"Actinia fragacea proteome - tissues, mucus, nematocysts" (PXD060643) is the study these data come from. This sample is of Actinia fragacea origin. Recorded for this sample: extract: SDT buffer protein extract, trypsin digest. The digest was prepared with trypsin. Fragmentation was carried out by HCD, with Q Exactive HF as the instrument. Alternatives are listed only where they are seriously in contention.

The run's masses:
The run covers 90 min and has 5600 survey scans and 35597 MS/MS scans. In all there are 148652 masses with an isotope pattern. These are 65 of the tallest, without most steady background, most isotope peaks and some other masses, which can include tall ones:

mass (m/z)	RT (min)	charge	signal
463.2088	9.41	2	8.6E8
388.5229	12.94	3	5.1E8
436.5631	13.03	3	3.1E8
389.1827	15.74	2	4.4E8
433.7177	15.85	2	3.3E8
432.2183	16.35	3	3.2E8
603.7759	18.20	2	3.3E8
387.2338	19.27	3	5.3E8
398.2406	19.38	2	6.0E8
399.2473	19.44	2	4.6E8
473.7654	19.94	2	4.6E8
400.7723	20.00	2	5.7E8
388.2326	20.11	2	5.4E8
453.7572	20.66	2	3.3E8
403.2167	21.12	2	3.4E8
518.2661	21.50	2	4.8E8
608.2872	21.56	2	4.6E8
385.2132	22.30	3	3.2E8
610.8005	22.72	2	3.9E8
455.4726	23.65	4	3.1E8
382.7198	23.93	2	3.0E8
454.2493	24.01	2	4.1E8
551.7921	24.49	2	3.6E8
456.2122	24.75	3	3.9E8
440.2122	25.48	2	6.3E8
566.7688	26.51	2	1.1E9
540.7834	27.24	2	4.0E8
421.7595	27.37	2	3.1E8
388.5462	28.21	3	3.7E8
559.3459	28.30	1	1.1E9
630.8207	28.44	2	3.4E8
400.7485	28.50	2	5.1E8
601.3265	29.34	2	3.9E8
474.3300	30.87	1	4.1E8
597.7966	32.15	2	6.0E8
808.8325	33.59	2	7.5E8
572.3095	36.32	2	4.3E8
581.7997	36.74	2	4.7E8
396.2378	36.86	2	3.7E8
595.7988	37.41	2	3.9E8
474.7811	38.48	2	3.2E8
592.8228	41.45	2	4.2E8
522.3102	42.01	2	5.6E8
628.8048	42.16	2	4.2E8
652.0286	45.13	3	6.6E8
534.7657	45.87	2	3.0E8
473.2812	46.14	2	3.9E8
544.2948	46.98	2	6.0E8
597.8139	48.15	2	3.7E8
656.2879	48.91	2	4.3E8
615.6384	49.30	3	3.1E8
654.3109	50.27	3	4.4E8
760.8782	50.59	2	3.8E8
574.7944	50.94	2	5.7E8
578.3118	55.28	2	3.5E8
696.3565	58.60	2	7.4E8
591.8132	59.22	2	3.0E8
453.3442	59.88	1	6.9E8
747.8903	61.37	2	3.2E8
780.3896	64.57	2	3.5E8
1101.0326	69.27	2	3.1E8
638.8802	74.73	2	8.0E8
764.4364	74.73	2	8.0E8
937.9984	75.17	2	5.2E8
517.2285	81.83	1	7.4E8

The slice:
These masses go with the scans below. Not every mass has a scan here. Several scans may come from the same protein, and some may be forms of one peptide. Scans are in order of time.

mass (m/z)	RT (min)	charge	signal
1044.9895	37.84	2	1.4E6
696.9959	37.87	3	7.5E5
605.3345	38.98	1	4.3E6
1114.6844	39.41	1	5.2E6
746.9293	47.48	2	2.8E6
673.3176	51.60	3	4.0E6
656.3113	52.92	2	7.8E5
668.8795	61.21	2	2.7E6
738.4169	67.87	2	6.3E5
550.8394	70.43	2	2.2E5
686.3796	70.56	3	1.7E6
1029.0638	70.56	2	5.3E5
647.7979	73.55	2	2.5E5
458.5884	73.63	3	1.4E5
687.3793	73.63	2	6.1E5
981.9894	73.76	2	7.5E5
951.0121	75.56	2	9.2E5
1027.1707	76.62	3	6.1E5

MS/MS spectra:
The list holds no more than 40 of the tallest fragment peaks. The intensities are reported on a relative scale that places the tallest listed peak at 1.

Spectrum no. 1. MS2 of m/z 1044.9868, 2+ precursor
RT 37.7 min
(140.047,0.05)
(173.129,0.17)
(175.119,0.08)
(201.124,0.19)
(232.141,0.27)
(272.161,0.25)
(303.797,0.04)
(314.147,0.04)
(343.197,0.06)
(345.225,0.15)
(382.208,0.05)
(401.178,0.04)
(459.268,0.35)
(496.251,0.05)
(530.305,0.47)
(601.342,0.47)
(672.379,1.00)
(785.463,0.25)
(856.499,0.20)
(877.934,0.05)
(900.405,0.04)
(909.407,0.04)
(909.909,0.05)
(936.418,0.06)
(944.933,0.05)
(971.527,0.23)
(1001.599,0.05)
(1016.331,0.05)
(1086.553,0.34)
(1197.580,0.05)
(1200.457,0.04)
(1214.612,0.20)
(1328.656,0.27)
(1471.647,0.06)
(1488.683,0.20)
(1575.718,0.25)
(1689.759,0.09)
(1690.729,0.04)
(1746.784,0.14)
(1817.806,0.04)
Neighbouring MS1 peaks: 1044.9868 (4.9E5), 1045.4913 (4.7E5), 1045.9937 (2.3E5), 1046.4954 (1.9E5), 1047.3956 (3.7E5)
Suggested sequence: TVAAGNSC[Carbamidomethyl]NQDDAIAAANLGR
Conf.: very likely
Runners-up: none
Protein: Talin-2-like (LOC116304195, A0A6P8IU60, Actinia tenebrosa)
Annotated peaks: 672.379: y7, 601.342: y6, 530.305: y5, 459.268: y4, 1086.553: y11, 232.141: y2, 1328.656: y13, 1575.718: y15, 272.161: b3, 785.463: y8, 971.527: y10, 1488.683: y14, 856.499: y9, 1214.612: y12, 201.124: b2, 173.129: a2, 345.225: y3, 1746.784: y17, 1689.759: y16, 175.119: y1, 936.418: y19-NH3^2, 1471.647: y14-NH3, 343.197: b4, 909.909: y18^2 M+1, 1197.580: y12-NH3, 382.208: b5-H2O, 496.251: b6-H2O, 944.933: y19^2, 909.407: y18^2, 1817.806: y18, 900.405: y18-H2O^2, 314.147: internal AAGN

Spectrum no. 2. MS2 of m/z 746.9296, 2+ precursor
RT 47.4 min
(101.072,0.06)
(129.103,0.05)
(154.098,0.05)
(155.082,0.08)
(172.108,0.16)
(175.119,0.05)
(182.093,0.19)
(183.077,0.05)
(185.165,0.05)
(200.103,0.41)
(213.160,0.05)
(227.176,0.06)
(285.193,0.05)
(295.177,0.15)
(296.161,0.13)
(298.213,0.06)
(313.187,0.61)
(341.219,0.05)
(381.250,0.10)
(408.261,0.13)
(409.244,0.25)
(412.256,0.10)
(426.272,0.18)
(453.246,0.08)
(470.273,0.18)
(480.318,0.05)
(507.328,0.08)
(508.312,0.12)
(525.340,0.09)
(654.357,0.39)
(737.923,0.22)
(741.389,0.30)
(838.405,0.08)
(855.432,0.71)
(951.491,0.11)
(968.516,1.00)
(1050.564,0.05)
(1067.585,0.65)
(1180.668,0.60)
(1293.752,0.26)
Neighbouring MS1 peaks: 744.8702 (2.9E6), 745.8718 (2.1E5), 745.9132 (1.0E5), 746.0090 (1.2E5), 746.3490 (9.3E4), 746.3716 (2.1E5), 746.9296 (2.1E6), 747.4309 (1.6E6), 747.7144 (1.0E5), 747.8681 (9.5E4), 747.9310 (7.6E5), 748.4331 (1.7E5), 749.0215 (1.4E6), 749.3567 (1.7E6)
Suggested sequence: QAILVLNSPSPPTR
Conf.: near certain
Runners-up: none
Protein: Talin-2-like (LOC116304195, A0A6P8IU60, Actinia tenebrosa)
Annotated peaks: 968.516: y9, 855.432: y8, 1067.585: y10, 313.187: b3, 1180.668: y11, 200.103: b2, 654.357: y6, 741.389: y7, 1293.752: y12, 409.244: b4-NH3, 737.923: p-H2O^2, 182.093: b2-H2O, 470.273: y4, 426.272: b4, 172.108: a2, 295.177: b3-H2O, 296.161: b3-NH3, 408.261: b4-H2O, 508.312: b5-NH3, 951.491: y9-NH3, 525.340: b5, 507.328: b5-H2O, 453.246: y4-NH3, 838.405: y8-NH3, 227.176: internal IL, 298.213: internal AIL, 101.072: a1, 1050.564: y10-NH3, 183.077: b2-NH3, 175.119: y1, 213.160: internal LV, 285.193: a3, 185.165: internal LV-CO

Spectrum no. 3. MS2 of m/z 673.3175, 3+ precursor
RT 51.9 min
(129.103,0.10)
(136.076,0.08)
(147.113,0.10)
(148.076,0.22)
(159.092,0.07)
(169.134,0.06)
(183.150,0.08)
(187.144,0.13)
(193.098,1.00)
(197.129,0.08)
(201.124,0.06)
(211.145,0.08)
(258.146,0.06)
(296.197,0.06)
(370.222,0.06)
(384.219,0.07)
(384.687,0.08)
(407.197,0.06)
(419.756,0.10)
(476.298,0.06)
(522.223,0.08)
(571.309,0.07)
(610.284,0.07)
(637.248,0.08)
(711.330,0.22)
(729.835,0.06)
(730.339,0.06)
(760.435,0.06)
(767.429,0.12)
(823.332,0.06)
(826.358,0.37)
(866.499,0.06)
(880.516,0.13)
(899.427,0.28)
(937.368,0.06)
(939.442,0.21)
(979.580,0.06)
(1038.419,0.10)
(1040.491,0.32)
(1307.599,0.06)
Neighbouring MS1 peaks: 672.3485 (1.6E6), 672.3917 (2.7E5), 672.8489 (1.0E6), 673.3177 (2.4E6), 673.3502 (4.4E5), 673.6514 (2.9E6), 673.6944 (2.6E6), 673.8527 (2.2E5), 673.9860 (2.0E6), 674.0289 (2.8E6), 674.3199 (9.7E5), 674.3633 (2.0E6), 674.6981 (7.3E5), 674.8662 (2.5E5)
Suggested sequence: not identified

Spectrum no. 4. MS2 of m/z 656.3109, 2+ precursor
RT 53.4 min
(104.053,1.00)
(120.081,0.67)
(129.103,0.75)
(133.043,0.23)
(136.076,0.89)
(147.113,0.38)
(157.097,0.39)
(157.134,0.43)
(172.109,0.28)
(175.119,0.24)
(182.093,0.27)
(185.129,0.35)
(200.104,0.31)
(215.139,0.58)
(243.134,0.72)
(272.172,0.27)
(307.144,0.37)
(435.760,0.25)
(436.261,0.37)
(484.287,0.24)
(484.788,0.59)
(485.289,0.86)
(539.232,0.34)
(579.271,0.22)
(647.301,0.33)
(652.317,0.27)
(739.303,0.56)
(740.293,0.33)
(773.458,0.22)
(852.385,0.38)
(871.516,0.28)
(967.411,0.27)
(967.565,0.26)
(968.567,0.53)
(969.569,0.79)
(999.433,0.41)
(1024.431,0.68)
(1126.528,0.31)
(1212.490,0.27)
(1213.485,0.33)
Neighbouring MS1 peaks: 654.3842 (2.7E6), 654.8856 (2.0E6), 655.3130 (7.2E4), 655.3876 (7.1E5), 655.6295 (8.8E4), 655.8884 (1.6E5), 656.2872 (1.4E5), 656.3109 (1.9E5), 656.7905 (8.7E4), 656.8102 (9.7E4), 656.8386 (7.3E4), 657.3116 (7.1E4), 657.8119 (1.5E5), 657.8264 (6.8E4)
Suggested sequence: QAITDMLTMC[Carbamidomethyl]K
Conf.: near certain
Runners-up: none
Protein: Talin-2-like (LOC116304195, A0A6P8IU60, Actinia tenebrosa)
Annotated peaks: 104.053: immonium M, 129.103: y1-H2O, 999.433: y8, 147.113: y1, 307.144: y2, 539.232: y4, 647.301: p-H2O^2, 200.104: b2, 172.109: a2, 652.317: y5, 182.093: b2-H2O, 133.043: immonium C(cam)

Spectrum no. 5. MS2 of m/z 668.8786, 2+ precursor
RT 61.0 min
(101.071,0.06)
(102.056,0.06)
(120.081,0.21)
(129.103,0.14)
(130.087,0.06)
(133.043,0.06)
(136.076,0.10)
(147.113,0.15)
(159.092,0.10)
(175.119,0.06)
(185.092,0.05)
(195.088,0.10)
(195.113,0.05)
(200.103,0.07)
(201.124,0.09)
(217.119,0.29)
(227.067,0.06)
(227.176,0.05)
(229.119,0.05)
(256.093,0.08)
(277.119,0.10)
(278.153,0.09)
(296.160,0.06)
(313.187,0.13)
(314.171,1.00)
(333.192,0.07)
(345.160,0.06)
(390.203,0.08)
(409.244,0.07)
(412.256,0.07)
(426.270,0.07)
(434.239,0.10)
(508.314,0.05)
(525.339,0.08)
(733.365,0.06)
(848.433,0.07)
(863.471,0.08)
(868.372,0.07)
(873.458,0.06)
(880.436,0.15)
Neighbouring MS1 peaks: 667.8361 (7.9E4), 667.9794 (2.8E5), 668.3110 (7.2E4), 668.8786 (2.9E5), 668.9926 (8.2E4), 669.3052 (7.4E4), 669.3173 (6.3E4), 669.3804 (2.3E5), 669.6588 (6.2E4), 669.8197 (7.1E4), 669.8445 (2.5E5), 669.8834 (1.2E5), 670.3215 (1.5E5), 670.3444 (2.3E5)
Compared with scan 2, this peptide measures about 156.10 Da lighter. The peaks in common include scan 2's b2, b3, b4 and b5. Shifted by that mass: that scan's y4 to 314.171 (y3 here).
Suggested sequence: QAILVLNSPSPPT
Conf.: near certain
Runners-up: none
Protein: Talin-2-like (LOC116304195, A0A6P8IU60, Actinia tenebrosa)
Annotated peaks: 314.171: y3, 217.119: y2, 313.187: b3, 525.339: b5, 200.103: b2, 426.270: b4, 409.244: b4-NH3, 102.056: y1-H2O, 101.071: a1, 296.160: b3-NH3, 227.176: internal IL, 508.314: b5-NH3, 185.092: internal SP, 195.113: internal PP

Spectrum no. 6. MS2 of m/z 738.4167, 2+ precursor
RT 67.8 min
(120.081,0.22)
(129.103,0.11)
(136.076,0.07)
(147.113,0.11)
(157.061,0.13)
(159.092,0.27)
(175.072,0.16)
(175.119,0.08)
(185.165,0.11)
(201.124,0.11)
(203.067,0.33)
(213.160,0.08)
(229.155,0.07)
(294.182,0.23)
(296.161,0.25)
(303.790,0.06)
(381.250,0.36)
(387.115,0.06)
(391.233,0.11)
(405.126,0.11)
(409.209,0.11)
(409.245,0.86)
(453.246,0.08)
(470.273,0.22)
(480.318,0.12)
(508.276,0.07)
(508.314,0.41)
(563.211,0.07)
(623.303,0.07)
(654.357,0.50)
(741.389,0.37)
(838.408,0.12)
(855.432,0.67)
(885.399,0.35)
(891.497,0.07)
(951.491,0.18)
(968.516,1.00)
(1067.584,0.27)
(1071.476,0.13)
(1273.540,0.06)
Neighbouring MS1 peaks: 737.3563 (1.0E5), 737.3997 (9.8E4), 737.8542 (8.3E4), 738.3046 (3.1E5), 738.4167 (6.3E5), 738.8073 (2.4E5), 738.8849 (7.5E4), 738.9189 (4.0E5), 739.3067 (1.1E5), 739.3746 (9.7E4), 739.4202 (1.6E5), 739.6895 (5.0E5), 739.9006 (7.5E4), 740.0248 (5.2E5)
Against scan 2, the neutral mass is about 17.03 Da lighter. Recurring here: scan 2's y1, y4, y6, y7, y8, y9 and y10. Moved by the same mass: that scan's b3 to 296.161, b4 to 409.245, b5 to 508.314.
Suggested sequence: [Gln->pyro-Glu]-QAILVLNSPSPPTR
Conf.: near certain
Runners-up: none
Protein: Talin-2-like (LOC116304195, A0A6P8IU60, Actinia tenebrosa)
Annotated peaks: 968.516: y9, 409.245: b4, 855.432: y8, 654.357: y6, 508.314: b5, 741.389: y7, 381.250: a4, 1067.584: y10, 296.161: b3, 470.273: y4, 951.491: y9-NH3, 480.318: a5, 838.408: y8-NH3, 391.233: b4-H2O, 185.165: internal LV-CO, 453.246: y4-NH3, 213.160: internal LV, 175.119: y1

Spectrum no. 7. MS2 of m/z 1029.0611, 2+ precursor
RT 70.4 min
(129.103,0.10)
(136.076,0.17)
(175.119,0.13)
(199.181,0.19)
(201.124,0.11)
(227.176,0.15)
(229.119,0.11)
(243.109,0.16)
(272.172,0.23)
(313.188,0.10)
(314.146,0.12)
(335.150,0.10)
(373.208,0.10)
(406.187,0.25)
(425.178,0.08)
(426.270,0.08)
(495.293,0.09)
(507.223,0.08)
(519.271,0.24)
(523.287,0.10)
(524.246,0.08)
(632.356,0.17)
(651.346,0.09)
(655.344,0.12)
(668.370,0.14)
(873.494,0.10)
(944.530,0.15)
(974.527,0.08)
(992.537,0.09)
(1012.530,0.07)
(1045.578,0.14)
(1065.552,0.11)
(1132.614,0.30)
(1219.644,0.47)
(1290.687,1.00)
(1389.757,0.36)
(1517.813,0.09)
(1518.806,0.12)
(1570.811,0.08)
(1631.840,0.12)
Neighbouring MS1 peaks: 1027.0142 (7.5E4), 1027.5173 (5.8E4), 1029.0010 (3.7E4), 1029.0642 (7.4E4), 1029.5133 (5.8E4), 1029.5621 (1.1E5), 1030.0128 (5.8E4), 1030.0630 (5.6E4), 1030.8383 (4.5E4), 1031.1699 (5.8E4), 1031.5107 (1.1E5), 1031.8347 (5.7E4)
Suggested sequence: LIAGANQVASSTAQLLLAC[Carbamidomethyl]R
Conf.: near certain
Runners-up: none
Protein: Talin-2-like (LOC116304195, A0A6P8IU60, Actinia tenebrosa)
Annotated peaks: 1290.687: y12, 1219.644: y11, 1389.757: y13, 1132.614: y10, 406.187: y3, 519.271: y4, 199.181: a2, 632.356: y5, 243.109: internal NQ, 944.530: y8, 227.176: b2, 1045.578: y9, 668.370: b7, 175.119: y1, 1518.806: y14 M+1, 1631.840: y15, 314.146: internal ANQ, 523.287: b6-NH3, 313.188: internal AQL, 335.150: y2, 873.494: y7, 651.346: b7-NH3, 1517.813: y14, 426.270: b5, 1012.530: b11

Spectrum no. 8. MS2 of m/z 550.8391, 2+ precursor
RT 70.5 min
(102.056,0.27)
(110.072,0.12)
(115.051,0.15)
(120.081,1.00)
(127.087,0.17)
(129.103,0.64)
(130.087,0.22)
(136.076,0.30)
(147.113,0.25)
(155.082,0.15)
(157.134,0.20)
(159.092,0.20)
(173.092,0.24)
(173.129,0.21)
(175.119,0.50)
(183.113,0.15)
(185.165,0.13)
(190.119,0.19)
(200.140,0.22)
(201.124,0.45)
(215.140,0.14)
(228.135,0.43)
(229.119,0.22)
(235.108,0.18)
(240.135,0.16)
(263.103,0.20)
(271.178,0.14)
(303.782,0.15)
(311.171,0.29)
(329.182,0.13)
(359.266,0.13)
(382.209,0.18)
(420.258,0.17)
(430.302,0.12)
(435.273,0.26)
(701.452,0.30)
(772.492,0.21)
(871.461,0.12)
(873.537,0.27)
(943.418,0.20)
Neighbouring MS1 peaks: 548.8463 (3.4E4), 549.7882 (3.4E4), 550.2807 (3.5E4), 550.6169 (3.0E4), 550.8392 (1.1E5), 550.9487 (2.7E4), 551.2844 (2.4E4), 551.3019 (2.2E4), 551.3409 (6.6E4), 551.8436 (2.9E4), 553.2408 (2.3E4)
Suggested sequence: [Carbamyl]-AITAATVALVK
Conf.: very likely
Runners-up: none
Protein: Talin-2-like (LOC116304195, A0A6P8IU60, Actinia tenebrosa)
Annotated peaks: 129.103: y1-H2O, 228.135: b2, 701.452: y7, 311.171: b3-H2O, 873.537: y9, 147.113: y1, 130.087: y1-NH3, 200.140: a2, 772.492: y8, 382.209: b4-H2O, 115.051: b1, 359.266: y3, 329.182: b3, 430.302: y4

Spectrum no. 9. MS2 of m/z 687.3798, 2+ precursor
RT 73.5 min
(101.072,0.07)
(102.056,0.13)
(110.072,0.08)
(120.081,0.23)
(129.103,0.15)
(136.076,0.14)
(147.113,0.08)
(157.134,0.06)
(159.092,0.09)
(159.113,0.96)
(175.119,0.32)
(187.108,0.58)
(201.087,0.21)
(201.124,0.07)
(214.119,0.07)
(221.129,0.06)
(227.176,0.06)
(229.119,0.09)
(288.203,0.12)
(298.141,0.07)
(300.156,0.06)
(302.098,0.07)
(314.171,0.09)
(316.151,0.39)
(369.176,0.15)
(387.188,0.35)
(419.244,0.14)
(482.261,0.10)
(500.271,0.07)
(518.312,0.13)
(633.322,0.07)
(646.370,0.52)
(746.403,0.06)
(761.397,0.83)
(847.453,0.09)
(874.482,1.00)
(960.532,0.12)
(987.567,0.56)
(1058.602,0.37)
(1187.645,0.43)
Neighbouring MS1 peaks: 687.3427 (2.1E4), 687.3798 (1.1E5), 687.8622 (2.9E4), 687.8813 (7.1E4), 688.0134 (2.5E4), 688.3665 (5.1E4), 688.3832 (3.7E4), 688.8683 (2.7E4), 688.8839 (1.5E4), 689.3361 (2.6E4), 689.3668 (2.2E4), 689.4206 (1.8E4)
Suggested sequence: SVEALLDQVMIR
Conf.: near certain
Runners-up: none
Protein: small monomeric GTPase (LOC116290993, A0A6P8HC22, Actinia tenebrosa)
Annotated peaks: 874.482: y7, 159.113: a2, 761.397: y6, 187.108: b2, 987.567: y8, 646.370: y5, 1187.645: y10, 316.151: b3, 1058.602: y9, 387.188: b4, 175.119: y1, 201.087: internal EA, 369.176: b4-H2O, 419.244: y3, 518.312: y4, 102.056: immonium E, 288.203: y2, 482.261: b5-H2O, 314.171: internal EAL, 229.119: internal VE, 201.124: internal VE-CO, 500.271: b5, 101.072: immonium Q, 298.141: b3-H2O, 227.176: internal LL, 300.156: internal VEA

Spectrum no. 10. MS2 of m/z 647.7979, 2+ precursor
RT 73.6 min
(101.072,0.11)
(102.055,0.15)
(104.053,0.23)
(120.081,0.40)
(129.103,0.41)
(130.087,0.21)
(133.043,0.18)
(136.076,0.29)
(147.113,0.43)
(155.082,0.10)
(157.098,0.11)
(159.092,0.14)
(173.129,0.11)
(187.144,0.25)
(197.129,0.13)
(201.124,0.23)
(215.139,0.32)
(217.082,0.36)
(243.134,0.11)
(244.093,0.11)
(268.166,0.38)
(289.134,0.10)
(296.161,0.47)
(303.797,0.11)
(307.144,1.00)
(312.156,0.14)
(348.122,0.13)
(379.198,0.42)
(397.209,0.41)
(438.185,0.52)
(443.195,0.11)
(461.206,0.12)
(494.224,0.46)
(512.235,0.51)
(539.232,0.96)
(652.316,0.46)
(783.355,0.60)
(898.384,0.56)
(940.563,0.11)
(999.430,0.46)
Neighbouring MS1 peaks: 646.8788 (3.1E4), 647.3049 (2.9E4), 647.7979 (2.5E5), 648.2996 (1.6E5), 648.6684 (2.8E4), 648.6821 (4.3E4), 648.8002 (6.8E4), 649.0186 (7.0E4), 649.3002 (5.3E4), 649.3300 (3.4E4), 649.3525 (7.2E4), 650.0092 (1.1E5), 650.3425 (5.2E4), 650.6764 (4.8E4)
Relative to scan 4, this peptide measures about 17.03 Da lighter. The peaks in common include scan 4's y1, y2, y4, y5 and y8.
Suggested sequence: [Gln->pyro-Glu]-QAITDMLTMC[Carbamidomethyl]K
Conf.: near certain
Runners-up: none
Protein: Talin-2-like (LOC116304195, A0A6P8IU60, Actinia tenebrosa)
Annotated peaks: 307.144: y2, 539.232: y4, 783.355: y6, 898.384: y7, 438.185: y3, 512.235: b5, 296.161: b3, 999.430: y8, 652.316: y5, 494.224: b5-H2O, 147.113: y1, 379.198: b4-H2O, 129.103: y1-H2O, 397.209: b4, 268.166: a3, 217.082: internal TD, 215.139: internal IT, 187.144: internal IT-CO, 104.053: immonium M, 130.087: y1-NH3, 133.043: immonium C(cam), 348.122: internal TDM, 197.129: internal IT-H2O, 461.206: internal ITDM, 101.072: immonium Q, 289.134: y2-H2O, 155.082: a2

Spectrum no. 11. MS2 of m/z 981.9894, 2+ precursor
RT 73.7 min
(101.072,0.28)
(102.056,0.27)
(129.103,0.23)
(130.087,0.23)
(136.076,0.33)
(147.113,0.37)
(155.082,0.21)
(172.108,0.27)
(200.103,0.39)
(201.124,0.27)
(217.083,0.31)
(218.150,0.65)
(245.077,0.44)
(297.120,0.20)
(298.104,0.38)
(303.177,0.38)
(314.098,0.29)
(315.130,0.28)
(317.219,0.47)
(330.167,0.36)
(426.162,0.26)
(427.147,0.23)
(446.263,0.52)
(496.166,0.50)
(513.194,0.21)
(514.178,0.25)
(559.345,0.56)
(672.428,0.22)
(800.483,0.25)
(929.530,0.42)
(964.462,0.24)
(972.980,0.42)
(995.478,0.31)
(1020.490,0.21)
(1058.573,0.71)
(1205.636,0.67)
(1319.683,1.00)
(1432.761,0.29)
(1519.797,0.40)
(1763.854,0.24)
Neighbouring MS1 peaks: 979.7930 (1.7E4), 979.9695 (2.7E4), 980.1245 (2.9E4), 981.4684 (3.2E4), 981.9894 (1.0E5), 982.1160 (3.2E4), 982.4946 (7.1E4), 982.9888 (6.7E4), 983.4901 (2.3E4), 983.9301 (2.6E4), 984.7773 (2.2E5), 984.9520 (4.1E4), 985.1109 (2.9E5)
Suggested sequence: QADESLNFEEQILEVAK
Conf.: near certain
Runners-up: none
Protein: Talin-2-like (LOC116304195, A0A6P8IU60, Actinia tenebrosa)
Annotated peaks: 1319.683: y11, 1058.573: y9, 1205.636: y10, 218.150: y2, 559.345: y5, 446.263: y4, 317.219: y3, 245.077: internal DE, 929.530: y8, 972.980: p-H2O^2, 1519.797: y13, 200.103: b2, 298.104: b3-NH3, 147.113: y1, 330.167: internal ESL, 217.083: internal ES, 1432.761: y12, 315.130: b3, 101.072: a1, 201.124: y2-NH3, 172.108: a2, 102.056: immonium E, 426.162: b4-H2O, 800.483: y7, 514.178: b5-NH3, 1763.854: y15, 129.103: y1-H2O, 427.147: b4-NH3, 130.087: y1-NH3, 672.428: y6, 513.194: b5-H2O, 297.120: b3-H2O

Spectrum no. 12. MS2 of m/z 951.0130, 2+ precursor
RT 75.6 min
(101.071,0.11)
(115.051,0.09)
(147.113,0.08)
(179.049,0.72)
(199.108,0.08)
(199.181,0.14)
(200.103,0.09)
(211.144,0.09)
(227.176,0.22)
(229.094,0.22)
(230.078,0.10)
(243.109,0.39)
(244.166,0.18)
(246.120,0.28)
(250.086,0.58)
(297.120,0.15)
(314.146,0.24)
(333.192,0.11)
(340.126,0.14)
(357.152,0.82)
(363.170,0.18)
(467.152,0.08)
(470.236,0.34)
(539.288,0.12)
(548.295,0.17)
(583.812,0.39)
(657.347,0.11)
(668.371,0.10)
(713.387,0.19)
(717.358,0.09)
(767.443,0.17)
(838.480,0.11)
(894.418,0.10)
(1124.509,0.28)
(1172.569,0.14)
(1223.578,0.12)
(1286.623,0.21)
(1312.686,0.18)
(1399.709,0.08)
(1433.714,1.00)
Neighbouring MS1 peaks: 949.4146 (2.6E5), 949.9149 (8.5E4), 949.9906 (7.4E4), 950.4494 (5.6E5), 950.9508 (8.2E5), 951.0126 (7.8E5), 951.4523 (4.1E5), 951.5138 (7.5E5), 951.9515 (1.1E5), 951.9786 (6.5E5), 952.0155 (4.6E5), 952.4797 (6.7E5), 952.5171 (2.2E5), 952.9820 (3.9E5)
Against scan 7, this peptide measures about 156.10 Da lighter. Recurring here: that scan's b2 and b7. Moved by the same mass: scan 7's y2 to 179.049 (y1 here), y3 to 250.086 (y2 here), y4 to 363.170 (y3 here).
Suggested sequence: LIAGANQVASSTAQLLLAC[Carbamidomethyl]
Conf.: very likely
Runners-up: none
Protein: Talin-2-like (LOC116304195, A0A6P8IU60, Actinia tenebrosa)
Annotated peaks: 179.049: y1, 250.086: y2, 243.109: internal GAN, 314.146: internal ANQ, 227.176: b2, 363.170: y3, 1312.686: b14, 767.443: b8, 199.181: a2, 838.480: b9, 101.071: immonium Q, 668.371: b7, 200.103: internal AGA

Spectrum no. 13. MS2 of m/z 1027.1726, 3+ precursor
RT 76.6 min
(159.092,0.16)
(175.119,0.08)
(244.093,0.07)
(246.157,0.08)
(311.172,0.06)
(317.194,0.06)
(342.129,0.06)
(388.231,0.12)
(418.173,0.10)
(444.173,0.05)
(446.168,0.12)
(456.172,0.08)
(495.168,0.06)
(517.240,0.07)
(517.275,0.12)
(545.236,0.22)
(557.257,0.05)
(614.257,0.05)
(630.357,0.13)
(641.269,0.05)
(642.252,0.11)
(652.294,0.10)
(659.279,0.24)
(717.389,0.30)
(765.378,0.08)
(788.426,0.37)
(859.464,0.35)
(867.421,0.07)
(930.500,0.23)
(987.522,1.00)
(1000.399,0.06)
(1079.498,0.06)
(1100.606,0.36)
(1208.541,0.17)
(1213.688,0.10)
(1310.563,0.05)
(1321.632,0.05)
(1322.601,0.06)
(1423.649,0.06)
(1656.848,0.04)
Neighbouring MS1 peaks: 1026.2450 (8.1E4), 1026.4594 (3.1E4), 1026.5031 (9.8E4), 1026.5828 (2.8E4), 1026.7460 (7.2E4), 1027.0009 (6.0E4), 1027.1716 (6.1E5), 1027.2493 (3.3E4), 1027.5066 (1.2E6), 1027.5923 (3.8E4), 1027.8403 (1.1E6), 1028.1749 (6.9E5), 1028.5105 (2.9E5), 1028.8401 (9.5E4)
Suggested sequence: GSDWVNPEDPNVIAENELLGAAASIEAAAR
Conf.: near certain
Runners-up: none
Protein: Talin-2-like (LOC116304195, A0A6P8IU60, Actinia tenebrosa)
Annotated peaks: 987.522: y11, 788.426: y8, 1100.606: y12, 859.464: y9, 717.389: y7, 659.279: b6, 930.500: y10, 545.236: b5, 159.092: immonium W, 630.357: y6, 517.275: y5, 446.168: b4, 388.231: y4, 642.252: b6-NH3, 1213.688: y13, 652.294: internal PEDPNV, 418.173: a4, 175.119: y1, 456.172: internal NPED, 246.157: y2, 244.093: internal EN, 517.240: a5, 1000.399: b9, 1423.649: b13, 311.172: internal VNP, 317.194: y3, 342.129: internal PED, 1310.563: b12, 444.173: internal AENE, 641.269: b6-H2O, 1656.848: y17

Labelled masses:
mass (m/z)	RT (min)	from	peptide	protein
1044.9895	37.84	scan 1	TVAAGNSC[Carbamidomethyl]NQDDAIAAANLGR	Talin-2-like (A0A6P8IU60)
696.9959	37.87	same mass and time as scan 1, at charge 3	TVAAGNSC[Carbamidomethyl]NQDDAIAAANLGR	Talin-2-like (A0A6P8IU60)
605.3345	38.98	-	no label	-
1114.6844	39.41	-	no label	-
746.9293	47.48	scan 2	QAILVLNSPSPPTR	Talin-2-like (A0A6P8IU60)
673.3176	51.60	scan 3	no label	-
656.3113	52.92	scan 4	QAITDMLTMC[Carbamidomethyl]K	Talin-2-like (A0A6P8IU60)
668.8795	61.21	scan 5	QAILVLNSPSPPT	Talin-2-like (A0A6P8IU60)
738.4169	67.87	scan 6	[Gln->pyro-Glu]-QAILVLNSPSPPTR	Talin-2-like (A0A6P8IU60)
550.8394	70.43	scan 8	[Carbamyl]-AITAATVALVK	Talin-2-like (A0A6P8IU60)
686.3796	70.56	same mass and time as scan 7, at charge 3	LIAGANQVASSTAQLLLAC[Carbamidomethyl]R	Talin-2-like (A0A6P8IU60)
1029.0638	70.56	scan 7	LIAGANQVASSTAQLLLAC[Carbamidomethyl]R	Talin-2-like (A0A6P8IU60)
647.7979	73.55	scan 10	[Gln->pyro-Glu]-QAITDMLTMC[Carbamidomethyl]K	Talin-2-like (A0A6P8IU60)
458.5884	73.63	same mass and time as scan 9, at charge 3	SVEALLDQVMIR	small monomeric GTPase (A0A6P8HC22)
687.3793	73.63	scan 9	SVEALLDQVMIR	small monomeric GTPase (A0A6P8HC22)
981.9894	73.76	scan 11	QADESLNFEEQILEVAK	Talin-2-like (A0A6P8IU60)
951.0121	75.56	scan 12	LIAGANQVASSTAQLLLAC[Carbamidomethyl]	Talin-2-like (A0A6P8IU60)
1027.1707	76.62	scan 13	GSDWVNPEDPNVIAENELLGAAASIEAAAR	Talin-2-like (A0A6P8IU60)

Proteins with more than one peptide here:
- Scans 1, 2, 4, 5, 6, 7, 8, 10, 11, 12 and 13: 9 peptides of Talin-2-like (LOC116304195, A0A6P8IU60, Actinia tenebrosa). These scans cover residues 2183-2196, 2217-2248, 2319-2348, 2361-2388 and 2451-2470 of its 2562 residues.